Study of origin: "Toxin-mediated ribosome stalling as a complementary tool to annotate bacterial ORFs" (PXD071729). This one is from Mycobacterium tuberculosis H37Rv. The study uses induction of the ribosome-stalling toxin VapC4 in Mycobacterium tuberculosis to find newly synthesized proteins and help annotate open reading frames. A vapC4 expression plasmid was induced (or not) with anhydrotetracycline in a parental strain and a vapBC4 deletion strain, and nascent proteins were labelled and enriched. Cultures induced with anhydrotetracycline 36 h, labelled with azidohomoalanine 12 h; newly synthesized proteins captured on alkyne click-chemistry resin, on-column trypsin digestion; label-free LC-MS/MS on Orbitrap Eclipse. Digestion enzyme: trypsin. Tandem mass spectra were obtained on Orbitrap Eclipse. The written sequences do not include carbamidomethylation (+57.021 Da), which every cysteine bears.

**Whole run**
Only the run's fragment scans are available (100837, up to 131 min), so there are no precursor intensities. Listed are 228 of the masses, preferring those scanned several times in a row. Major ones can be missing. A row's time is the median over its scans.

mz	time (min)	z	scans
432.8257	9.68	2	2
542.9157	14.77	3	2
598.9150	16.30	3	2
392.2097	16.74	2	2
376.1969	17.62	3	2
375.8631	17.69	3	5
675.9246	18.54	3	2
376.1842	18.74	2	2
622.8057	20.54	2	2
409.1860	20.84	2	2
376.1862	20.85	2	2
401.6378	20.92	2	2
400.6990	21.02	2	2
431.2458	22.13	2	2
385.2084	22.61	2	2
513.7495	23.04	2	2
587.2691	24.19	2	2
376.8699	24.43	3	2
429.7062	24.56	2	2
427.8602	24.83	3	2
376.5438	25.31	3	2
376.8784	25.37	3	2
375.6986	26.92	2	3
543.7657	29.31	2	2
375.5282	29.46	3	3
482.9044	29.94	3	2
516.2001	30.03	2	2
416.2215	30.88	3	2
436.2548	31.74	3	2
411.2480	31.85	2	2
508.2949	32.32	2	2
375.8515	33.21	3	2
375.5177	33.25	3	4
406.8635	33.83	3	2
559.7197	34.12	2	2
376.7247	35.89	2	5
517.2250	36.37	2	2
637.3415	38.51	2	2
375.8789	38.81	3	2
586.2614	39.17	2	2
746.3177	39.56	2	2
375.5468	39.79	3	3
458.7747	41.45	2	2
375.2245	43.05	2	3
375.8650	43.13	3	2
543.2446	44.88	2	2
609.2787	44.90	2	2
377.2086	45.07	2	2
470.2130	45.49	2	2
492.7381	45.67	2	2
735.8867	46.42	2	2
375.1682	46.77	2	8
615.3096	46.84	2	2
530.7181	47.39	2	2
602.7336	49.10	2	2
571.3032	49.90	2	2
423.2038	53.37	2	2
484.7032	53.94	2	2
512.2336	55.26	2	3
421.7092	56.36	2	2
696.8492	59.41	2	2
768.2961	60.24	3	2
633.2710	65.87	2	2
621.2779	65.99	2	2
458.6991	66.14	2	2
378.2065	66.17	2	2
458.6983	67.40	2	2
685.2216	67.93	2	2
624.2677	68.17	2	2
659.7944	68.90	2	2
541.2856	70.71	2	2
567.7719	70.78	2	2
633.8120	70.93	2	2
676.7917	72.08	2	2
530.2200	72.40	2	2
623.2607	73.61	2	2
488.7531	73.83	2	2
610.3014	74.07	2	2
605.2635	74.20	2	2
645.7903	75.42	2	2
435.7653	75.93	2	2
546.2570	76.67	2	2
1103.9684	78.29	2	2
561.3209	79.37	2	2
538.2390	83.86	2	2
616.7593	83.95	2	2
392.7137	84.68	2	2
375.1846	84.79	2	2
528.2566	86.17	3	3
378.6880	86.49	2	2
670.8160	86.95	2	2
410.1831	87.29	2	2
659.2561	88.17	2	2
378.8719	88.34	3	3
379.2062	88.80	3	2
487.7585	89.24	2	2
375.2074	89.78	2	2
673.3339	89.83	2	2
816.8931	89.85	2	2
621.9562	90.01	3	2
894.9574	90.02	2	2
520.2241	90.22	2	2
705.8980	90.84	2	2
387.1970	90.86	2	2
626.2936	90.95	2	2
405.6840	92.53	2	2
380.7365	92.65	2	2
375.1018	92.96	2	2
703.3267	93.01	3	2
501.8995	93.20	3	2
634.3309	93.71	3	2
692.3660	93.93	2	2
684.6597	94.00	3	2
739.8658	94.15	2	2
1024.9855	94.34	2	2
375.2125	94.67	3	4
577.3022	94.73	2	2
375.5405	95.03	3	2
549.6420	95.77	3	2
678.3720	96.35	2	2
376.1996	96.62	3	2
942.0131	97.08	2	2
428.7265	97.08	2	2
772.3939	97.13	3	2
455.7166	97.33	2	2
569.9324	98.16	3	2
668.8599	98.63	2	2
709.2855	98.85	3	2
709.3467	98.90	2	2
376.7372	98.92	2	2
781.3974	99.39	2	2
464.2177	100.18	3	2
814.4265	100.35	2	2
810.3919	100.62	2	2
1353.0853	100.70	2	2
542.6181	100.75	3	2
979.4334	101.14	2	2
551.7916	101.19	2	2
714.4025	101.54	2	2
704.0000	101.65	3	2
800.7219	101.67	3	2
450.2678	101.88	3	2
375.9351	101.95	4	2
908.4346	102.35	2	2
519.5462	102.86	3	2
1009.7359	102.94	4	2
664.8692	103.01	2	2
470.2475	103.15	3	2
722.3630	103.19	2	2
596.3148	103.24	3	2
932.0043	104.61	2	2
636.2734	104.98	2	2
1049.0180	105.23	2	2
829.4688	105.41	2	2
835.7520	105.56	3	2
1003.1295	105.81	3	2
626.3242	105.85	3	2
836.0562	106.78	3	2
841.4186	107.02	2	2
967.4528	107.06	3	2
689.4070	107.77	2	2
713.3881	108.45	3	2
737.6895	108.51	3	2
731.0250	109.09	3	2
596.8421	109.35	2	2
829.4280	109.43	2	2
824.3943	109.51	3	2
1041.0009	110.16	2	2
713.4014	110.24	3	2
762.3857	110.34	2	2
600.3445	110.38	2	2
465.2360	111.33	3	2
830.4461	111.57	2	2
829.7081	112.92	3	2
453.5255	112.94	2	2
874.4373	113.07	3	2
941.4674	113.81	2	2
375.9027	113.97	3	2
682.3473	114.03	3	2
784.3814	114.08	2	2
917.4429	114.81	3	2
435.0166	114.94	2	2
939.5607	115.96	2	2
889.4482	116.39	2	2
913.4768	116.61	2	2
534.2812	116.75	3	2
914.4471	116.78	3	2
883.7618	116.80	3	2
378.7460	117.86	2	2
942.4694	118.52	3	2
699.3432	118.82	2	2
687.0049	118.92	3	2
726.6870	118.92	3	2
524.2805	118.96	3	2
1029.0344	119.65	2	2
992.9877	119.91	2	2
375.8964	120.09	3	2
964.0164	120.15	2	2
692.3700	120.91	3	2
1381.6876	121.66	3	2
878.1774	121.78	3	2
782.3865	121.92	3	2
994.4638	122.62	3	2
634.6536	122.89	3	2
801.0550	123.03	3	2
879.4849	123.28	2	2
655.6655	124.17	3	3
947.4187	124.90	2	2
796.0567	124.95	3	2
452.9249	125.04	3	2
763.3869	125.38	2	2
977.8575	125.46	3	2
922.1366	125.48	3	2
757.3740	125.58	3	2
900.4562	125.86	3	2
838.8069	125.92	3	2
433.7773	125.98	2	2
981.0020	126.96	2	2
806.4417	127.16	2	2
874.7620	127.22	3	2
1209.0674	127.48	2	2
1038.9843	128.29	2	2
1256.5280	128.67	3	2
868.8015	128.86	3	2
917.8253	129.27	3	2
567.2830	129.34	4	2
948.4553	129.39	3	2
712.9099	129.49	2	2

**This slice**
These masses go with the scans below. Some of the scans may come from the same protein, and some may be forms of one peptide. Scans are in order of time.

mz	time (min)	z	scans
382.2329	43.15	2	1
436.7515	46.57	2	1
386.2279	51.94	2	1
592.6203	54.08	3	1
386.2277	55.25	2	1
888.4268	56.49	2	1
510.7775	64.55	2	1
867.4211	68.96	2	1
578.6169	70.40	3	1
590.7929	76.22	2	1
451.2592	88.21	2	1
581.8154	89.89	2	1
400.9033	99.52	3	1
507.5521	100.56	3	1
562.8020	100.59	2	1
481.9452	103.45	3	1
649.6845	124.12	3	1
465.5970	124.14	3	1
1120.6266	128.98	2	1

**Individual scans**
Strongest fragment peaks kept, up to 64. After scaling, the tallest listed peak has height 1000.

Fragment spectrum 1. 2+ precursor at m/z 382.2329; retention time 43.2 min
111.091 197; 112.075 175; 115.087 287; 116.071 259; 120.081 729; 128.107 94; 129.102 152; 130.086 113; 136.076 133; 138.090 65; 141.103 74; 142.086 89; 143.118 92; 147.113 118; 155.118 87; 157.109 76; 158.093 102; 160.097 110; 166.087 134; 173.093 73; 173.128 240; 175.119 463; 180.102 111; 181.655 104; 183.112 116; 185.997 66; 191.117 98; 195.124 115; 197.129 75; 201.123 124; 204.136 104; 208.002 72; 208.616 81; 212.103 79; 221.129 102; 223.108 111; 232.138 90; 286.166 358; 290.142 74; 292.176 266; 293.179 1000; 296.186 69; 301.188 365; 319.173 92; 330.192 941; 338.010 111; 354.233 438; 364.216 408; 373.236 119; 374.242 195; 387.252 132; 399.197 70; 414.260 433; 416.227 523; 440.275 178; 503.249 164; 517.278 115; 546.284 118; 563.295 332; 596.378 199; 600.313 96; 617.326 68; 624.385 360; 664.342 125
Fragment ions: no assignments
Rank 1: no confident match

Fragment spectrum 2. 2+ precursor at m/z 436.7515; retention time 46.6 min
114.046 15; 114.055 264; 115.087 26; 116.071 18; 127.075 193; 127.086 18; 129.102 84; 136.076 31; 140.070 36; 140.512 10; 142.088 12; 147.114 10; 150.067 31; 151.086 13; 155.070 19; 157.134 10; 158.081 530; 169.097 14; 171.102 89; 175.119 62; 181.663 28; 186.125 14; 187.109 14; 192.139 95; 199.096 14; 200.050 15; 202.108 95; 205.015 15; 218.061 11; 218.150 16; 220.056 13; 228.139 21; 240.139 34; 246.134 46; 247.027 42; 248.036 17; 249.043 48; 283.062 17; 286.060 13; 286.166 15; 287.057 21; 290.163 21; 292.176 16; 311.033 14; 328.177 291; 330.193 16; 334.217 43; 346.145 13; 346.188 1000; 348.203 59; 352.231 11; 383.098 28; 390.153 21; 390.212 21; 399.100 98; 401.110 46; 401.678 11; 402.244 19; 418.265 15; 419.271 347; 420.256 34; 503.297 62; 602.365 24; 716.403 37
Fragment ions: y1 +R 175.119 | y3 +NT 390.212 | y4 +L 503.297 | y5 +V 602.365 | y6 +N 716.403 | a2 129.102
Rank 1: GVNVLNTR
ID confidence: 0.90

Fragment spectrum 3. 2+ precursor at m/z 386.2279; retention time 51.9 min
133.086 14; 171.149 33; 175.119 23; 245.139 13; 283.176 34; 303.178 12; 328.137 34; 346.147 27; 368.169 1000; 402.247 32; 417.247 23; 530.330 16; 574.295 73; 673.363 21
Fragment ions: y1 +R 175.119 | y3 +AG 303.178 | y4 +V 402.247
Rank 1: AQGIVAGR
ID confidence: 0.90

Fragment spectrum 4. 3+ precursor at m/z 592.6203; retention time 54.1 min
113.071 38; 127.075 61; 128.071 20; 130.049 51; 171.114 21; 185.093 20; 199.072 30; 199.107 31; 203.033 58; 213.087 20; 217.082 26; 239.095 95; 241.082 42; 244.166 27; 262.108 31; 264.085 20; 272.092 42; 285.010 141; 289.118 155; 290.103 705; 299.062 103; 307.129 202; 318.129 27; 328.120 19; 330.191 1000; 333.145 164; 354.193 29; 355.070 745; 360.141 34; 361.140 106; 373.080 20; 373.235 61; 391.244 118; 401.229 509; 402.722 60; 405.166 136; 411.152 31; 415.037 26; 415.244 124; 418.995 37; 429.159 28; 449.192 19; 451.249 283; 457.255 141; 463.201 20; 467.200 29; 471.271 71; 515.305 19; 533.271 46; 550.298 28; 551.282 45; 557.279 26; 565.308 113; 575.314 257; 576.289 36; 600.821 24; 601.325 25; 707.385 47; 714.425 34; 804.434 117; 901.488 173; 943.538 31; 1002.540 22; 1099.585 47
Fragment ions: y2 +PK 244.166 | y6 707.385 | y6^2 354.193 | y7 +P 804.434 | y7^2 402.722 | y8 +P 901.488 | y8^2 451.249 | y9 +T 1002.540 | y10 +P 1099.585 | y10^2 550.298 | y11^2 +T 600.821 | b1 +(+42.01)-S 130.049 | b3 +ET 360.141 | b2-H2O 241.082 | b4-H2O 429.159 | y11^2 13C 601.325
Rank 1: (+42.01)-SETSETPTPPPHQTPK
ID confidence: 0.90

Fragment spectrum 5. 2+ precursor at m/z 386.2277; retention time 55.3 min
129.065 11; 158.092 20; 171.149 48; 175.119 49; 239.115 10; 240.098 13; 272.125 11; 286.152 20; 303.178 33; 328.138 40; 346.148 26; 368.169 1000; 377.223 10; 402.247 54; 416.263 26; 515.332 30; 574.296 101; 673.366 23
The same precursor as scan 3, but 3 min later. Recurring here: scan 3's y1, y3 and y4.
Fragment ions: y1 +R 175.119 | y3 +AG 303.178 | y4 +V 402.247 | y5 +I 515.332 | y1-NH3 158.092 | y3-NH3 286.152 | b3-H2O 239.115 | b3-NH3 240.098 | precursor-H2O^2 377.223
Rank 1: AQGIVAGR
ID confidence: 0.95

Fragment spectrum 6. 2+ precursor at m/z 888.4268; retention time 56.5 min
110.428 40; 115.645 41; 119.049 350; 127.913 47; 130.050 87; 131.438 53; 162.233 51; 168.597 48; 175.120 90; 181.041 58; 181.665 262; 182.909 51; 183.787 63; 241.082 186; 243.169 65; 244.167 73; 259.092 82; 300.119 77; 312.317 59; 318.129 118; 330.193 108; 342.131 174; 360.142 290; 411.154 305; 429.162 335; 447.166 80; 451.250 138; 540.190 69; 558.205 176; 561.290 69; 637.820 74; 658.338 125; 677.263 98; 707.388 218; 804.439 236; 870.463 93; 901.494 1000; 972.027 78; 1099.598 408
Same neutral mass as scan 4, at another charge, but 2 min later. Shared peaks include scan 4's b1, b3, y2, y6, y7, y8, y8^2 and y10.
Fragment ions: y2 +PK 244.167 | y6 707.388 | y7 +P 804.439 | y8 +P 901.494 | y8^2 451.250 | y10 +PT 1099.598 | b1 +(+42.01)-S 130.050 | b2 +E 259.092 | b3 +T 360.142 | b4 +S 447.166 | b6 +ET 677.263 | b2-H2O 241.082 | b3-H2O 342.131 | b4-H2O 429.162 | b5-H2O 558.205 | internal ETS-H2O 300.119 | internal ETS 318.129 | internal PPPHQT 658.338
Rank 1: (+42.01)-SETSETPTPPPHQTPK
ID confidence: 0.99

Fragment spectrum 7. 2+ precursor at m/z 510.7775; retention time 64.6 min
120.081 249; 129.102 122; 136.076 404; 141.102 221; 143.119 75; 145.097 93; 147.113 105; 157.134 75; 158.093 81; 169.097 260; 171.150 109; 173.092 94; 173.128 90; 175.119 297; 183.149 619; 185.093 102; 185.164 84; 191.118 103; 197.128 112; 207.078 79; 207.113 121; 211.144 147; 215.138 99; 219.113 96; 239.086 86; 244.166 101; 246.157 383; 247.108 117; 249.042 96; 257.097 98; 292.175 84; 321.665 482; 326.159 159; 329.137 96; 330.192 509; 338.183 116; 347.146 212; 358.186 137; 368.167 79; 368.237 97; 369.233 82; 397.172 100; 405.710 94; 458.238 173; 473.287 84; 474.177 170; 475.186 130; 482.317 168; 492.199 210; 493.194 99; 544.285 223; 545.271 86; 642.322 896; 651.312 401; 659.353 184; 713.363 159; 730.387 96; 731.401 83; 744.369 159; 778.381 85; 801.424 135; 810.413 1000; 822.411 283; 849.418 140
Fragment ions: y1 +R 175.119 | y2 +A 246.157 | y4 +PD 458.238 | y5 +S 545.271 | y6 +P 642.322 | y6^2 321.665 | y7 +A 713.363 | y8 +P 810.413 | y8^2 405.710 | b2 +PI 211.144 | y1-NH3 158.093 | a2 183.149 | internal PSPD 397.172
Rank 1: PIPAPSPDAR
ID confidence: 0.99

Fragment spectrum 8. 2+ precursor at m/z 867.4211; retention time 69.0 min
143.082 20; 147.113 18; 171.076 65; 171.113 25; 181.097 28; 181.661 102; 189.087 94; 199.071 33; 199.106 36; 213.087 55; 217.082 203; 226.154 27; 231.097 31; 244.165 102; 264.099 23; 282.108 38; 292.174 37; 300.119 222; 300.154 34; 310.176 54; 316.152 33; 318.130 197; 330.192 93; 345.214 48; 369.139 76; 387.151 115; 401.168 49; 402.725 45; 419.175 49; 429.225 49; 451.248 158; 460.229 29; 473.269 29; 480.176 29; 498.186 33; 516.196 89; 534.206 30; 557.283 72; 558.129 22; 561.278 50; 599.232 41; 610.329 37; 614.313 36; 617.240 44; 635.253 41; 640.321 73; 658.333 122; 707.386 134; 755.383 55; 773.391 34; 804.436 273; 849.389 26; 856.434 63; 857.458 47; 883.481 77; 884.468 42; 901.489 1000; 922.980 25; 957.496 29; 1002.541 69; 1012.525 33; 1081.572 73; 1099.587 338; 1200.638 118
Relative to scan 6, this peptide measures about 42.01 Da lighter. The peaks in common include that scan's y2, y6, y7, y8, y8^2 and y10. Shifted by that mass: scan 6's b2 to 217.082, b3 to 318.130, b6 to 635.253.
Fragment ions: y1 +K 147.113 | y2 +P 244.165 | y3 +T 345.214 | y4 +Q 473.269 | y5 +H 610.329 | y6 +P 707.386 | y7 +P 804.436 | y8 +P 901.489 | y8^2 451.248 | y9 +T 1002.541 | y10 +P 1099.587 | y11 +T 1200.638 | b2 +SE 217.082 | b3 +T 318.130 | b5 +SE 534.206 | b6 +T 635.253 | y2-H2O 226.154 | y8-H2O 883.481 | y8-NH3 884.468 | y10-H2O 1081.572 | b2-H2O 199.071 | b3-H2O 300.119 | b4-H2O 387.151 | b5-H2O 516.196 | b6-H2O 617.240 | a2 189.087 | internal TP-CO 171.113 | internal TP-H2O 181.097 | internal TP 199.106 | internal ET-H2O 213.087 | internal ET 231.097 | internal TPT 300.154 | internal TSET 419.175 | internal PPPH 429.225 | internal PPHQ 460.229 | internal PPPHQ 557.283 | internal PPHQT 561.278 | internal PPPHQT 658.333
Rank 1: SETSETPTPPPHQTPK
ID confidence: 0.99

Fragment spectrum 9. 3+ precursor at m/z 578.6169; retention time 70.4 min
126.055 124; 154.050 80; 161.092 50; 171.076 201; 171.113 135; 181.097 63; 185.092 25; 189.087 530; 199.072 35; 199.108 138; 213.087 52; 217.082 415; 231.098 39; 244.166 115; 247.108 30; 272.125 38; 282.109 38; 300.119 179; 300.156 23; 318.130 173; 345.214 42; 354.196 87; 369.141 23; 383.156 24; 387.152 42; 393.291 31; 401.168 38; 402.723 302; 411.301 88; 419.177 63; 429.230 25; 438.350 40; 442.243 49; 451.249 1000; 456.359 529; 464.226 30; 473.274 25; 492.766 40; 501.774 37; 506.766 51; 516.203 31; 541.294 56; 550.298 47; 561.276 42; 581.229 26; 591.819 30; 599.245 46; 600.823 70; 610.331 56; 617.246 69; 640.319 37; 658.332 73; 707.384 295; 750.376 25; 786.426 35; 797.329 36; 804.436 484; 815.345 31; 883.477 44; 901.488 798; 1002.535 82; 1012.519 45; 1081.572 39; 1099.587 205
The same neutral mass as scan 8, in a different charge state. Shared peaks include that scan's y4, y5, y6, y7, y8, y8^2, y9 and y10.
Fragment ions: y2 +PK 244.166 | y3 +T 345.214 | y4 +Q 473.274 | y5 +H 610.331 | y6 +P 707.384 | y6^2 354.196 | y7 +P 804.436 | y7^2 402.723 | y8 +P 901.488 | y8^2 451.249 | y9 +T 1002.535 | y9^2 501.774 | y10 +P 1099.587 | y10^2 550.298 | y11^2 +T 600.823 | b2 +SE 217.082 | b3 +T 318.130 | y7-H2O 786.426 | y8-H2O 883.477 | y8-H2O^2 442.243 | y9-H2O^2 492.766 | y10-H2O 1081.572 | y10-H2O^2 541.294 | y11-H2O^2 591.819 | y14-H2O^2 750.376 | b2-H2O 199.072 | b3-H2O 300.119 | b4-H2O 387.152 | b6-H2O 617.246 | b8-H2O 815.345 | a2 189.087 | internal TP-CO 171.113 | internal TP-H2O 181.097 | internal TP 199.108 | internal ET-H2O 213.087 | internal ET 231.098 | internal TPT 300.156 | internal TSET 419.177 | internal PHQT 464.226 | internal PPHQT 561.276 | internal PPPHQT 658.332
Rank 1: SETSETPTPPPHQTPK
ID confidence: 0.99

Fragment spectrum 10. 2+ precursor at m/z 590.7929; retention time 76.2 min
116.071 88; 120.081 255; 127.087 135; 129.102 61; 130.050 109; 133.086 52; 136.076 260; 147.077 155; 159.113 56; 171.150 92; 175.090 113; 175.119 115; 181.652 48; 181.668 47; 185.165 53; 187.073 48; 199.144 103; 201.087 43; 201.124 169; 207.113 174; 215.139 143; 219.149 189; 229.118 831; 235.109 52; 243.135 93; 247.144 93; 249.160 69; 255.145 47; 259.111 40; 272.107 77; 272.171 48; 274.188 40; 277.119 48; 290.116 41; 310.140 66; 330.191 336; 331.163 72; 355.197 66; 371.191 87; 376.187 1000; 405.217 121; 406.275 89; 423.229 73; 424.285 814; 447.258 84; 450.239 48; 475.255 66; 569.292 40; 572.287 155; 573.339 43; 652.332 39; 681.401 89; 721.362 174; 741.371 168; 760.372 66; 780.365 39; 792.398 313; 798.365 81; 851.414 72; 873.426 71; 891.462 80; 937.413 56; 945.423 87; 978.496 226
Fragment ions: y1 +R 175.119 | y2 +P 272.171 | y6 721.362 | y7 +A 792.398 | y8 +V 891.462 | y9 +S 978.496 | b3 +AMS 290.116 | y2-NH3 255.145 | b3-H2O 272.107 | a2 175.090 | imm. Y 136.076
Rank 1: AMSVASQYAPR
ID confidence: 0.99

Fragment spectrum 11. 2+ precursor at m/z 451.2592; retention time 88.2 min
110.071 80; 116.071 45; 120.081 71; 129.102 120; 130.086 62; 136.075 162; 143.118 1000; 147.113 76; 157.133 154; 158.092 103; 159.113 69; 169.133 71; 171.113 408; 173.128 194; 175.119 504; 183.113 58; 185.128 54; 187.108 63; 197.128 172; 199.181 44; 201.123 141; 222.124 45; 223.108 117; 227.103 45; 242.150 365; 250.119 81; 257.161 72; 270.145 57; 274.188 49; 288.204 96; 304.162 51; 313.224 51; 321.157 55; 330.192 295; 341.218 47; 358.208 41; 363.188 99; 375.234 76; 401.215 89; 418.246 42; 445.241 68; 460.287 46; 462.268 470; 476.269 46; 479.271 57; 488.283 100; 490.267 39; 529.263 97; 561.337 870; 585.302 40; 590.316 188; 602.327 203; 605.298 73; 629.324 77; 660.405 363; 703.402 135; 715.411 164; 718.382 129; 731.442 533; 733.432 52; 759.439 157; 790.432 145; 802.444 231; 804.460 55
Fragment ions: y1 +R 175.119 | y2 +E 304.162 | y4 +AL 488.283 | y5 +N 602.327 | y6 +L 715.411 | y6^2 358.208 | y7 +S 802.444 | b2 +VS 187.108 | y1-NH3 158.092 | y5-NH3 585.302 | a2 159.113
Rank 1: VSLNALER
ID confidence: 0.99
Probable co-eluting peptide: GLAVVSTVR/2 at m/z 451.28, with b2 171.113 | b3 242.150 | y2 274.188 | b4 341.218 | y3 375.234 | y4 462.268 | y5 561.337 | y6 660.405 | y7 731.442

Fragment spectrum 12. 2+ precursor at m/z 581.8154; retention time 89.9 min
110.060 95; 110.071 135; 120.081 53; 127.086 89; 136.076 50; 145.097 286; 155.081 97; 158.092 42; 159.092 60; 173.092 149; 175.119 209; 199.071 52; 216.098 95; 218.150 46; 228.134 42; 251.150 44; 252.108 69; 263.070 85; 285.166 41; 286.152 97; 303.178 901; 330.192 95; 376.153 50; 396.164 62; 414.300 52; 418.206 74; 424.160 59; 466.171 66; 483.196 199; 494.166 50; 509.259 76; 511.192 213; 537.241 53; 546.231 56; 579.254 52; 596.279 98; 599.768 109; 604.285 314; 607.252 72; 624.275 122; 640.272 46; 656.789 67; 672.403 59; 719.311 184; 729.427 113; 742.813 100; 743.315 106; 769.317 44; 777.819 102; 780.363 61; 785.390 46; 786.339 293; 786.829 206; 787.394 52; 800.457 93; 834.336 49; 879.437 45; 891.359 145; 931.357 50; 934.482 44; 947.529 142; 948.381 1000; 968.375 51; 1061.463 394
Fragment ions: y1 +R 175.119 | y6 672.403 | y7 +G 729.427 | y8 +A 800.457 | y9 +F 947.529 | b2 +SQ 216.098 | y1-NH3 158.092 | b2-NH3 199.071 | imm. F 120.081
Rank 1: SQFAGPISTVR
ID confidence: 0.90
Probable co-eluting peptide: ATSGDNHLGGDDWDQR/3 at m/z 581.92, with b2 173.092 | y2 303.178 | y3 418.206 | y4 604.285 | y5 719.311 | y6 834.336 | y7 891.359 | y8 948.381 | y9 1061.463

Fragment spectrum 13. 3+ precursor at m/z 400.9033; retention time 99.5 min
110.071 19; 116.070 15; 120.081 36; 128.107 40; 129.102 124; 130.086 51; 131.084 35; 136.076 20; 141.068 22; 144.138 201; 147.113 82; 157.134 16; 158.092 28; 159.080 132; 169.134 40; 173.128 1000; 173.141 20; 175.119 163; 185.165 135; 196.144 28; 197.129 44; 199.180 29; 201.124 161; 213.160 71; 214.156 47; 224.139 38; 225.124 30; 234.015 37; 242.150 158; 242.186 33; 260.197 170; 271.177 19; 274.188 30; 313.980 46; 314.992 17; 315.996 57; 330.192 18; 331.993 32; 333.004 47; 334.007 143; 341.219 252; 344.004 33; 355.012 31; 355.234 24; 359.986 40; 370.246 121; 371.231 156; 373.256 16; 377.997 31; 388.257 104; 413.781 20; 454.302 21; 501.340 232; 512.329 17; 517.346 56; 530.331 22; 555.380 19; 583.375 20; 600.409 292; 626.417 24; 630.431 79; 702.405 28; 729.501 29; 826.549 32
Fragment ions: y1 +R 175.119 | y4 +TLK 517.346 | y5 +I 630.431 | y6 +V 729.501 | y7 +P 826.549 | y7^2 413.781 | y1-NH3 158.092 | b2-H2O 141.068
Rank 1: TGTDPVITLKR
ID confidence: 0.90

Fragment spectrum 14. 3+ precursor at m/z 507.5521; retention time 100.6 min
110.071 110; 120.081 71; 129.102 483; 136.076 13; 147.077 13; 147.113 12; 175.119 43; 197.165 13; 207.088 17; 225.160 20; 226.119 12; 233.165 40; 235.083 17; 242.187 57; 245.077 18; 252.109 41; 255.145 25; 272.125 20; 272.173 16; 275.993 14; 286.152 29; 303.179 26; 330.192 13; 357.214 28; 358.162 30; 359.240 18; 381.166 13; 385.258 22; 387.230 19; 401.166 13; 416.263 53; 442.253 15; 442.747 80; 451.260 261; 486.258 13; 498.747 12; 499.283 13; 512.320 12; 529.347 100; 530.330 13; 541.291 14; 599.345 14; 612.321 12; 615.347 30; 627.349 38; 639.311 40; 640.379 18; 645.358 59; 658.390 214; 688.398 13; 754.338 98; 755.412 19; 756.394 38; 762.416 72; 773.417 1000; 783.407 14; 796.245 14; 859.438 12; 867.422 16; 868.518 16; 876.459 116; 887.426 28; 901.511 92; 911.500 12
Fragment ions: no assignments
Rank 1: not identified
Part of the spectrum fits: LKDELLRQ/2 at m/z 507.80, with y1 147.077 | b2 242.187 | y2 303.179 | b3 357.214 | y3 416.263 | b4 486.258 | y4 529.347 | y5 658.390 | y6 773.417 | y7 901.511

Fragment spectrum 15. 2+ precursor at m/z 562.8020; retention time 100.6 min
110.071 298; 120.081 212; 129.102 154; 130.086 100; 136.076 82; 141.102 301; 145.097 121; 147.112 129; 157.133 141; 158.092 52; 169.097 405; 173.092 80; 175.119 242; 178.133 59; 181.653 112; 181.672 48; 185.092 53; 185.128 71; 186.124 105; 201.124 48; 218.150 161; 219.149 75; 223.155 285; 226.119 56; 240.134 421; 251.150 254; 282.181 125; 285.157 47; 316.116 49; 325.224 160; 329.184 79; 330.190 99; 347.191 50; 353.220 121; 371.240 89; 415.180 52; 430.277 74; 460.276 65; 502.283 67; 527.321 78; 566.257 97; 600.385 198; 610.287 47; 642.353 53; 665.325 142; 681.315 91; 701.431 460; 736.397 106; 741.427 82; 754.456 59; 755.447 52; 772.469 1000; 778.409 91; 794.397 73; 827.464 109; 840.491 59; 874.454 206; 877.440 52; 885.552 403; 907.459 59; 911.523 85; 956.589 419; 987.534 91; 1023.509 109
Fragment ions: y1 +K 147.112 | y2 +A 218.150 | y3 +E 347.191 | y4 +L 460.276 | y8 874.454 | y9 +L 987.534 | b2 +HL 251.150 | b5 +GEE 566.257 | b6 +V 665.325 | b7 +L 778.409 | b8 +E 907.459 | y1-H2O 129.102 | y1-NH3 130.086 | y2-NH3 201.124 | y3-H2O 329.184 | a2 223.155 | internal GEE 316.116 | internal GEEV 415.180 | imm. H 110.071
Rank 1: HLGEEVLEAK
ID confidence: 0.99
Probable co-eluting peptide: APAIATGLALAR/2 at m/z 562.84, with b2 169.097 | y1 175.119 | b3 240.134 | b4 353.220 | y4 430.277 | y6 600.385 | y7 701.431 | y8 772.469 | y9 885.552 | y10 956.589

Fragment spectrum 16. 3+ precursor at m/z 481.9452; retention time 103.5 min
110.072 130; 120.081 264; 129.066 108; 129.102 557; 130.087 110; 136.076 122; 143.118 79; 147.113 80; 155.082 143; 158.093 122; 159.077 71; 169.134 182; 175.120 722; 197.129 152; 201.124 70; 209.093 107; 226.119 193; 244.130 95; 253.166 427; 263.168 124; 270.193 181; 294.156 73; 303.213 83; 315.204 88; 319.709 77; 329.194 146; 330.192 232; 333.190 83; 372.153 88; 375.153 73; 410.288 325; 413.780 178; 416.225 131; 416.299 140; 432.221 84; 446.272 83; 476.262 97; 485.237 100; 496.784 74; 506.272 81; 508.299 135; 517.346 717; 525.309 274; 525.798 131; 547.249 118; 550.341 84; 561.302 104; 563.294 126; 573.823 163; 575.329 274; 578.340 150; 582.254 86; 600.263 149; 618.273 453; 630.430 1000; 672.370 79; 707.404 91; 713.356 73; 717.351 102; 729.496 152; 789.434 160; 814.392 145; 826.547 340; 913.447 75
Relative to scan 13, this peptide measures about 243.13 Da heavier. Recurring here: scan 13's y1, y4, y5, y6, y7 and y7^2.
Fragment ions: y1 +R 175.120 | y2 +K 303.213 | y3 +L 416.299 | y4 +T 517.346 | y5 +I 630.430 | y6 +V 729.496 | y7 +P 826.547 | y7^2 413.780 | b2 +DK 244.130 | b6 618.273 | b8 +PV 814.392 | y1-NH3 158.093 | b2-H2O 226.119 | b5-H2O 485.237 | b6-H2O 600.263 | precursor-NH3^3 476.262 | internal TG 159.077 | internal PV-CO 169.134 | internal PV 197.129 | internal TGTD 375.153
Rank 1: DKTGTDPVITLKR
ID confidence: 0.98

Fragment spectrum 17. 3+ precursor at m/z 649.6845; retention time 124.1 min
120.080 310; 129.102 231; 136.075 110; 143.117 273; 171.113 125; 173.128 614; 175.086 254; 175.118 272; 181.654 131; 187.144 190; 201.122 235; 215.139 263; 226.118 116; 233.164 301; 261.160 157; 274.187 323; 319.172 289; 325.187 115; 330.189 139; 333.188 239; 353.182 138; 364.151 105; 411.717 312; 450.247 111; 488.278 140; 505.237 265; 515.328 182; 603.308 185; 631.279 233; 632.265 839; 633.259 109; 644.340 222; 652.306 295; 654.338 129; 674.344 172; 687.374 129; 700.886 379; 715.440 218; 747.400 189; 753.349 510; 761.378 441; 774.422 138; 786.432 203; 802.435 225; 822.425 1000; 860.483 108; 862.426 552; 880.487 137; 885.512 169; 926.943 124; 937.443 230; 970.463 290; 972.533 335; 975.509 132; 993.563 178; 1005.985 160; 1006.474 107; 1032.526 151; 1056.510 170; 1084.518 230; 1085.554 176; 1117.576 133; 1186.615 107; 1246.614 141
Fragment ions: y1 +R 175.118 | y2 +V 274.187 | y4 +VD 488.278 | y5 +D 603.308 | y6 +A 674.344 | y7 +S 761.378 | y8 +T 862.426 | y9 +I 975.509 | y10 +G 1032.526 | b8 802.435 | b10 +LG 972.533
Rank 1: TTGKVDSLLGITSADVDVR
ID confidence: 0.99

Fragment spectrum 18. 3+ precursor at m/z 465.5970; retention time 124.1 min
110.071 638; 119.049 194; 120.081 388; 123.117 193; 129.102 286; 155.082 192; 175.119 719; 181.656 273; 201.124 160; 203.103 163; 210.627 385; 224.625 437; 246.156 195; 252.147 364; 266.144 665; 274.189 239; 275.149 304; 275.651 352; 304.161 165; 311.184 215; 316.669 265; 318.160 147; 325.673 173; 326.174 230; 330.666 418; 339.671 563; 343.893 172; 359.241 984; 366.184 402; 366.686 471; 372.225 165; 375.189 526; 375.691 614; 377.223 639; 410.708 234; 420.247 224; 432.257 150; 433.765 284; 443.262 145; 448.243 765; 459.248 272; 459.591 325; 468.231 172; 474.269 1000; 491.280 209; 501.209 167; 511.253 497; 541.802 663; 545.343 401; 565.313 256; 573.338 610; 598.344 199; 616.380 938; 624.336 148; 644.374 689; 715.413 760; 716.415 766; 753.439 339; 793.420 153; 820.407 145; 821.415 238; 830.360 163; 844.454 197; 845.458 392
Fragment ions: y1 +R 175.119 | y2 +E 304.161 | y3 +K 432.257 | y4 +L 545.343 | y5 +A 616.380 | y6 +H 753.439 | y6^2 377.223 | y7^2 +I 433.765 | y8^2 +D 491.280 | y9^2 +T 541.802 | y10^2 +L 598.344 | b5-H2O 511.253 | b6-H2O 624.336 | precursor-H2O^3 459.591 | imm. H 110.071
Rank 1: QALTDIHALKER
ID confidence: 0.99
Probable co-eluting peptide: RPGHTEAAVDLAR/3 at m/z 464.92, with y2 246.156 | b3 311.184 | y3 359.241 | b4 448.243 | y4 474.269 | y5 573.338 | y6 644.374 | y7 715.413 | b8 820.407 | y8 844.454

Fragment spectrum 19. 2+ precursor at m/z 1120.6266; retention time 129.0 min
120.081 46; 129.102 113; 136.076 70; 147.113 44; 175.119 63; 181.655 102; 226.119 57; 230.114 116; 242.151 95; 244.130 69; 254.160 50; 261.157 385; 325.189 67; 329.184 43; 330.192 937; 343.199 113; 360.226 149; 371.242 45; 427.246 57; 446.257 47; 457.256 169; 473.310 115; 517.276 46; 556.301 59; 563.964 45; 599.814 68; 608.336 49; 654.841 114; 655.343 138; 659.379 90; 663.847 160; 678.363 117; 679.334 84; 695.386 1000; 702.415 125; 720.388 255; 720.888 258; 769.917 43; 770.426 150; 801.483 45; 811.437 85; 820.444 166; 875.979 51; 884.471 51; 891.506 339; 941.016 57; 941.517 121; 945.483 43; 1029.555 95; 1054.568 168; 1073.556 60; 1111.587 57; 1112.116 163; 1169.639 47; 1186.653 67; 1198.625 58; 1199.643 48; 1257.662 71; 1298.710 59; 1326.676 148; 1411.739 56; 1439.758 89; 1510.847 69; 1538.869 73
Fragment ions: y1 +K 147.113 | y2 +N 261.157 | y3 +V 360.226 | y4 +L 473.310 | y6 +TQ 702.415 | y7 +V 801.483 | b2 +RP 254.160 | b6 695.386 | b8 +PV 891.506 | b9 +Y 1054.568 | b10 +G 1111.587 | b10^2 556.301 | b11 +S 1198.625 | b11^2 599.814 | b12 +Q 1326.676 | b12^2 663.847 | b13 +L 1439.758 | b13^2 720.388 | b14^2 +V 769.917 | b15^2 +T 820.444 | b16^2 +Q 884.471 | b17^2 +L 941.016 | y1-H2O 129.102 | y2-NH3 244.130 | y3-NH3 343.199 | y11-NH3 1169.639 | b6-NH3 678.363 | b12-H2O^2 654.841 | b15-H2O^2 811.437 | precursor-NH3^2 1112.116 | internal TQ 230.114 | internal QL 242.151 | internal SQL 329.184 | imm. Y 136.076 | b12-H2O^2 13C 655.343 | b13^2 13C 720.888 | b17^2 13C 941.517
Rank 1: RPLVNDPVYGSQLVTQLVNK
ID confidence: 0.99

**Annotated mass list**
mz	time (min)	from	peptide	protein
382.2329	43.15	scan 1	unknown	-
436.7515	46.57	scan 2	GVNVLNTR	Conserved protein (P71897)
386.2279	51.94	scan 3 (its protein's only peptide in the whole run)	AQGIVAGR	Rv0628c (rests on one peptide)
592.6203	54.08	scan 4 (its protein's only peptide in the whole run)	(+42.01)-SETSETPTPPPHQTPK	Conserved hypothetical proline rich protein (I6X849) (rests on one peptide)
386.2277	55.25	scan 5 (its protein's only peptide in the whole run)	AQGIVAGR	Rv0628c (rests on one peptide)
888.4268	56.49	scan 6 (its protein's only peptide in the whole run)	(+42.01)-SETSETPTPPPHQTPK	Conserved hypothetical proline rich protein (I6X849) (rests on one peptide)
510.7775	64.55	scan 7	PIPAPSPDAR	Probable short-chain type dehydrogenase/reductase (I6Y9I3)
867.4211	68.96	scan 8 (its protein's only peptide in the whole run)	SETSETPTPPPHQTPK	Conserved hypothetical proline rich protein (I6X849) (rests on one peptide)
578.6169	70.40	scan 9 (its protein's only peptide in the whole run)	SETSETPTPPPHQTPK	Conserved hypothetical proline rich protein (I6X849) (rests on one peptide)
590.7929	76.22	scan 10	AMSVASQYAPR	Probable short-chain type dehydrogenase/reductase (I6Y9I3)
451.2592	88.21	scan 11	VSLNALER	Probable short-chain type dehydrogenase/reductase (I6Y9I3)
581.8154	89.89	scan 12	SQFAGPISTVR	rraA
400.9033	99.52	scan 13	TGTDPVITLKR	rpsG
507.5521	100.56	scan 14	unknown	-
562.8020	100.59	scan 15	HLGEEVLEAK	sdhA
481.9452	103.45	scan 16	DKTGTDPVITLKR	rpsG
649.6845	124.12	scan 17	TTGKVDSLLGITSADVDVR	lppX
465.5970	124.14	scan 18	QALTDIHALKER	sdhA
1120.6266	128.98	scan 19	RPLVNDPVYGSQLVTQLVNK	rpsG

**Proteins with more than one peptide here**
- Scans 7, 10 and 11: 3 peptides of Probable short-chain type dehydrogenase/reductase (Rv2509, I6Y9I3). These scans cover residues 2-11, 221-228 and 241-251 of its 268 residues.
- Scans 13, 16 and 19: 3 peptides of Small ribosomal subunit protein uS7 (rpsG, P9WH29). These scans cover residues 10-29 and 52-64 of its 156 residues.
- Scans 15 and 18: 2 peptides of Succinate dehydrogenase flavoprotein subunit (sdhA, O53370). These scans cover residues 317-326 and 477-488 of its 590 residues.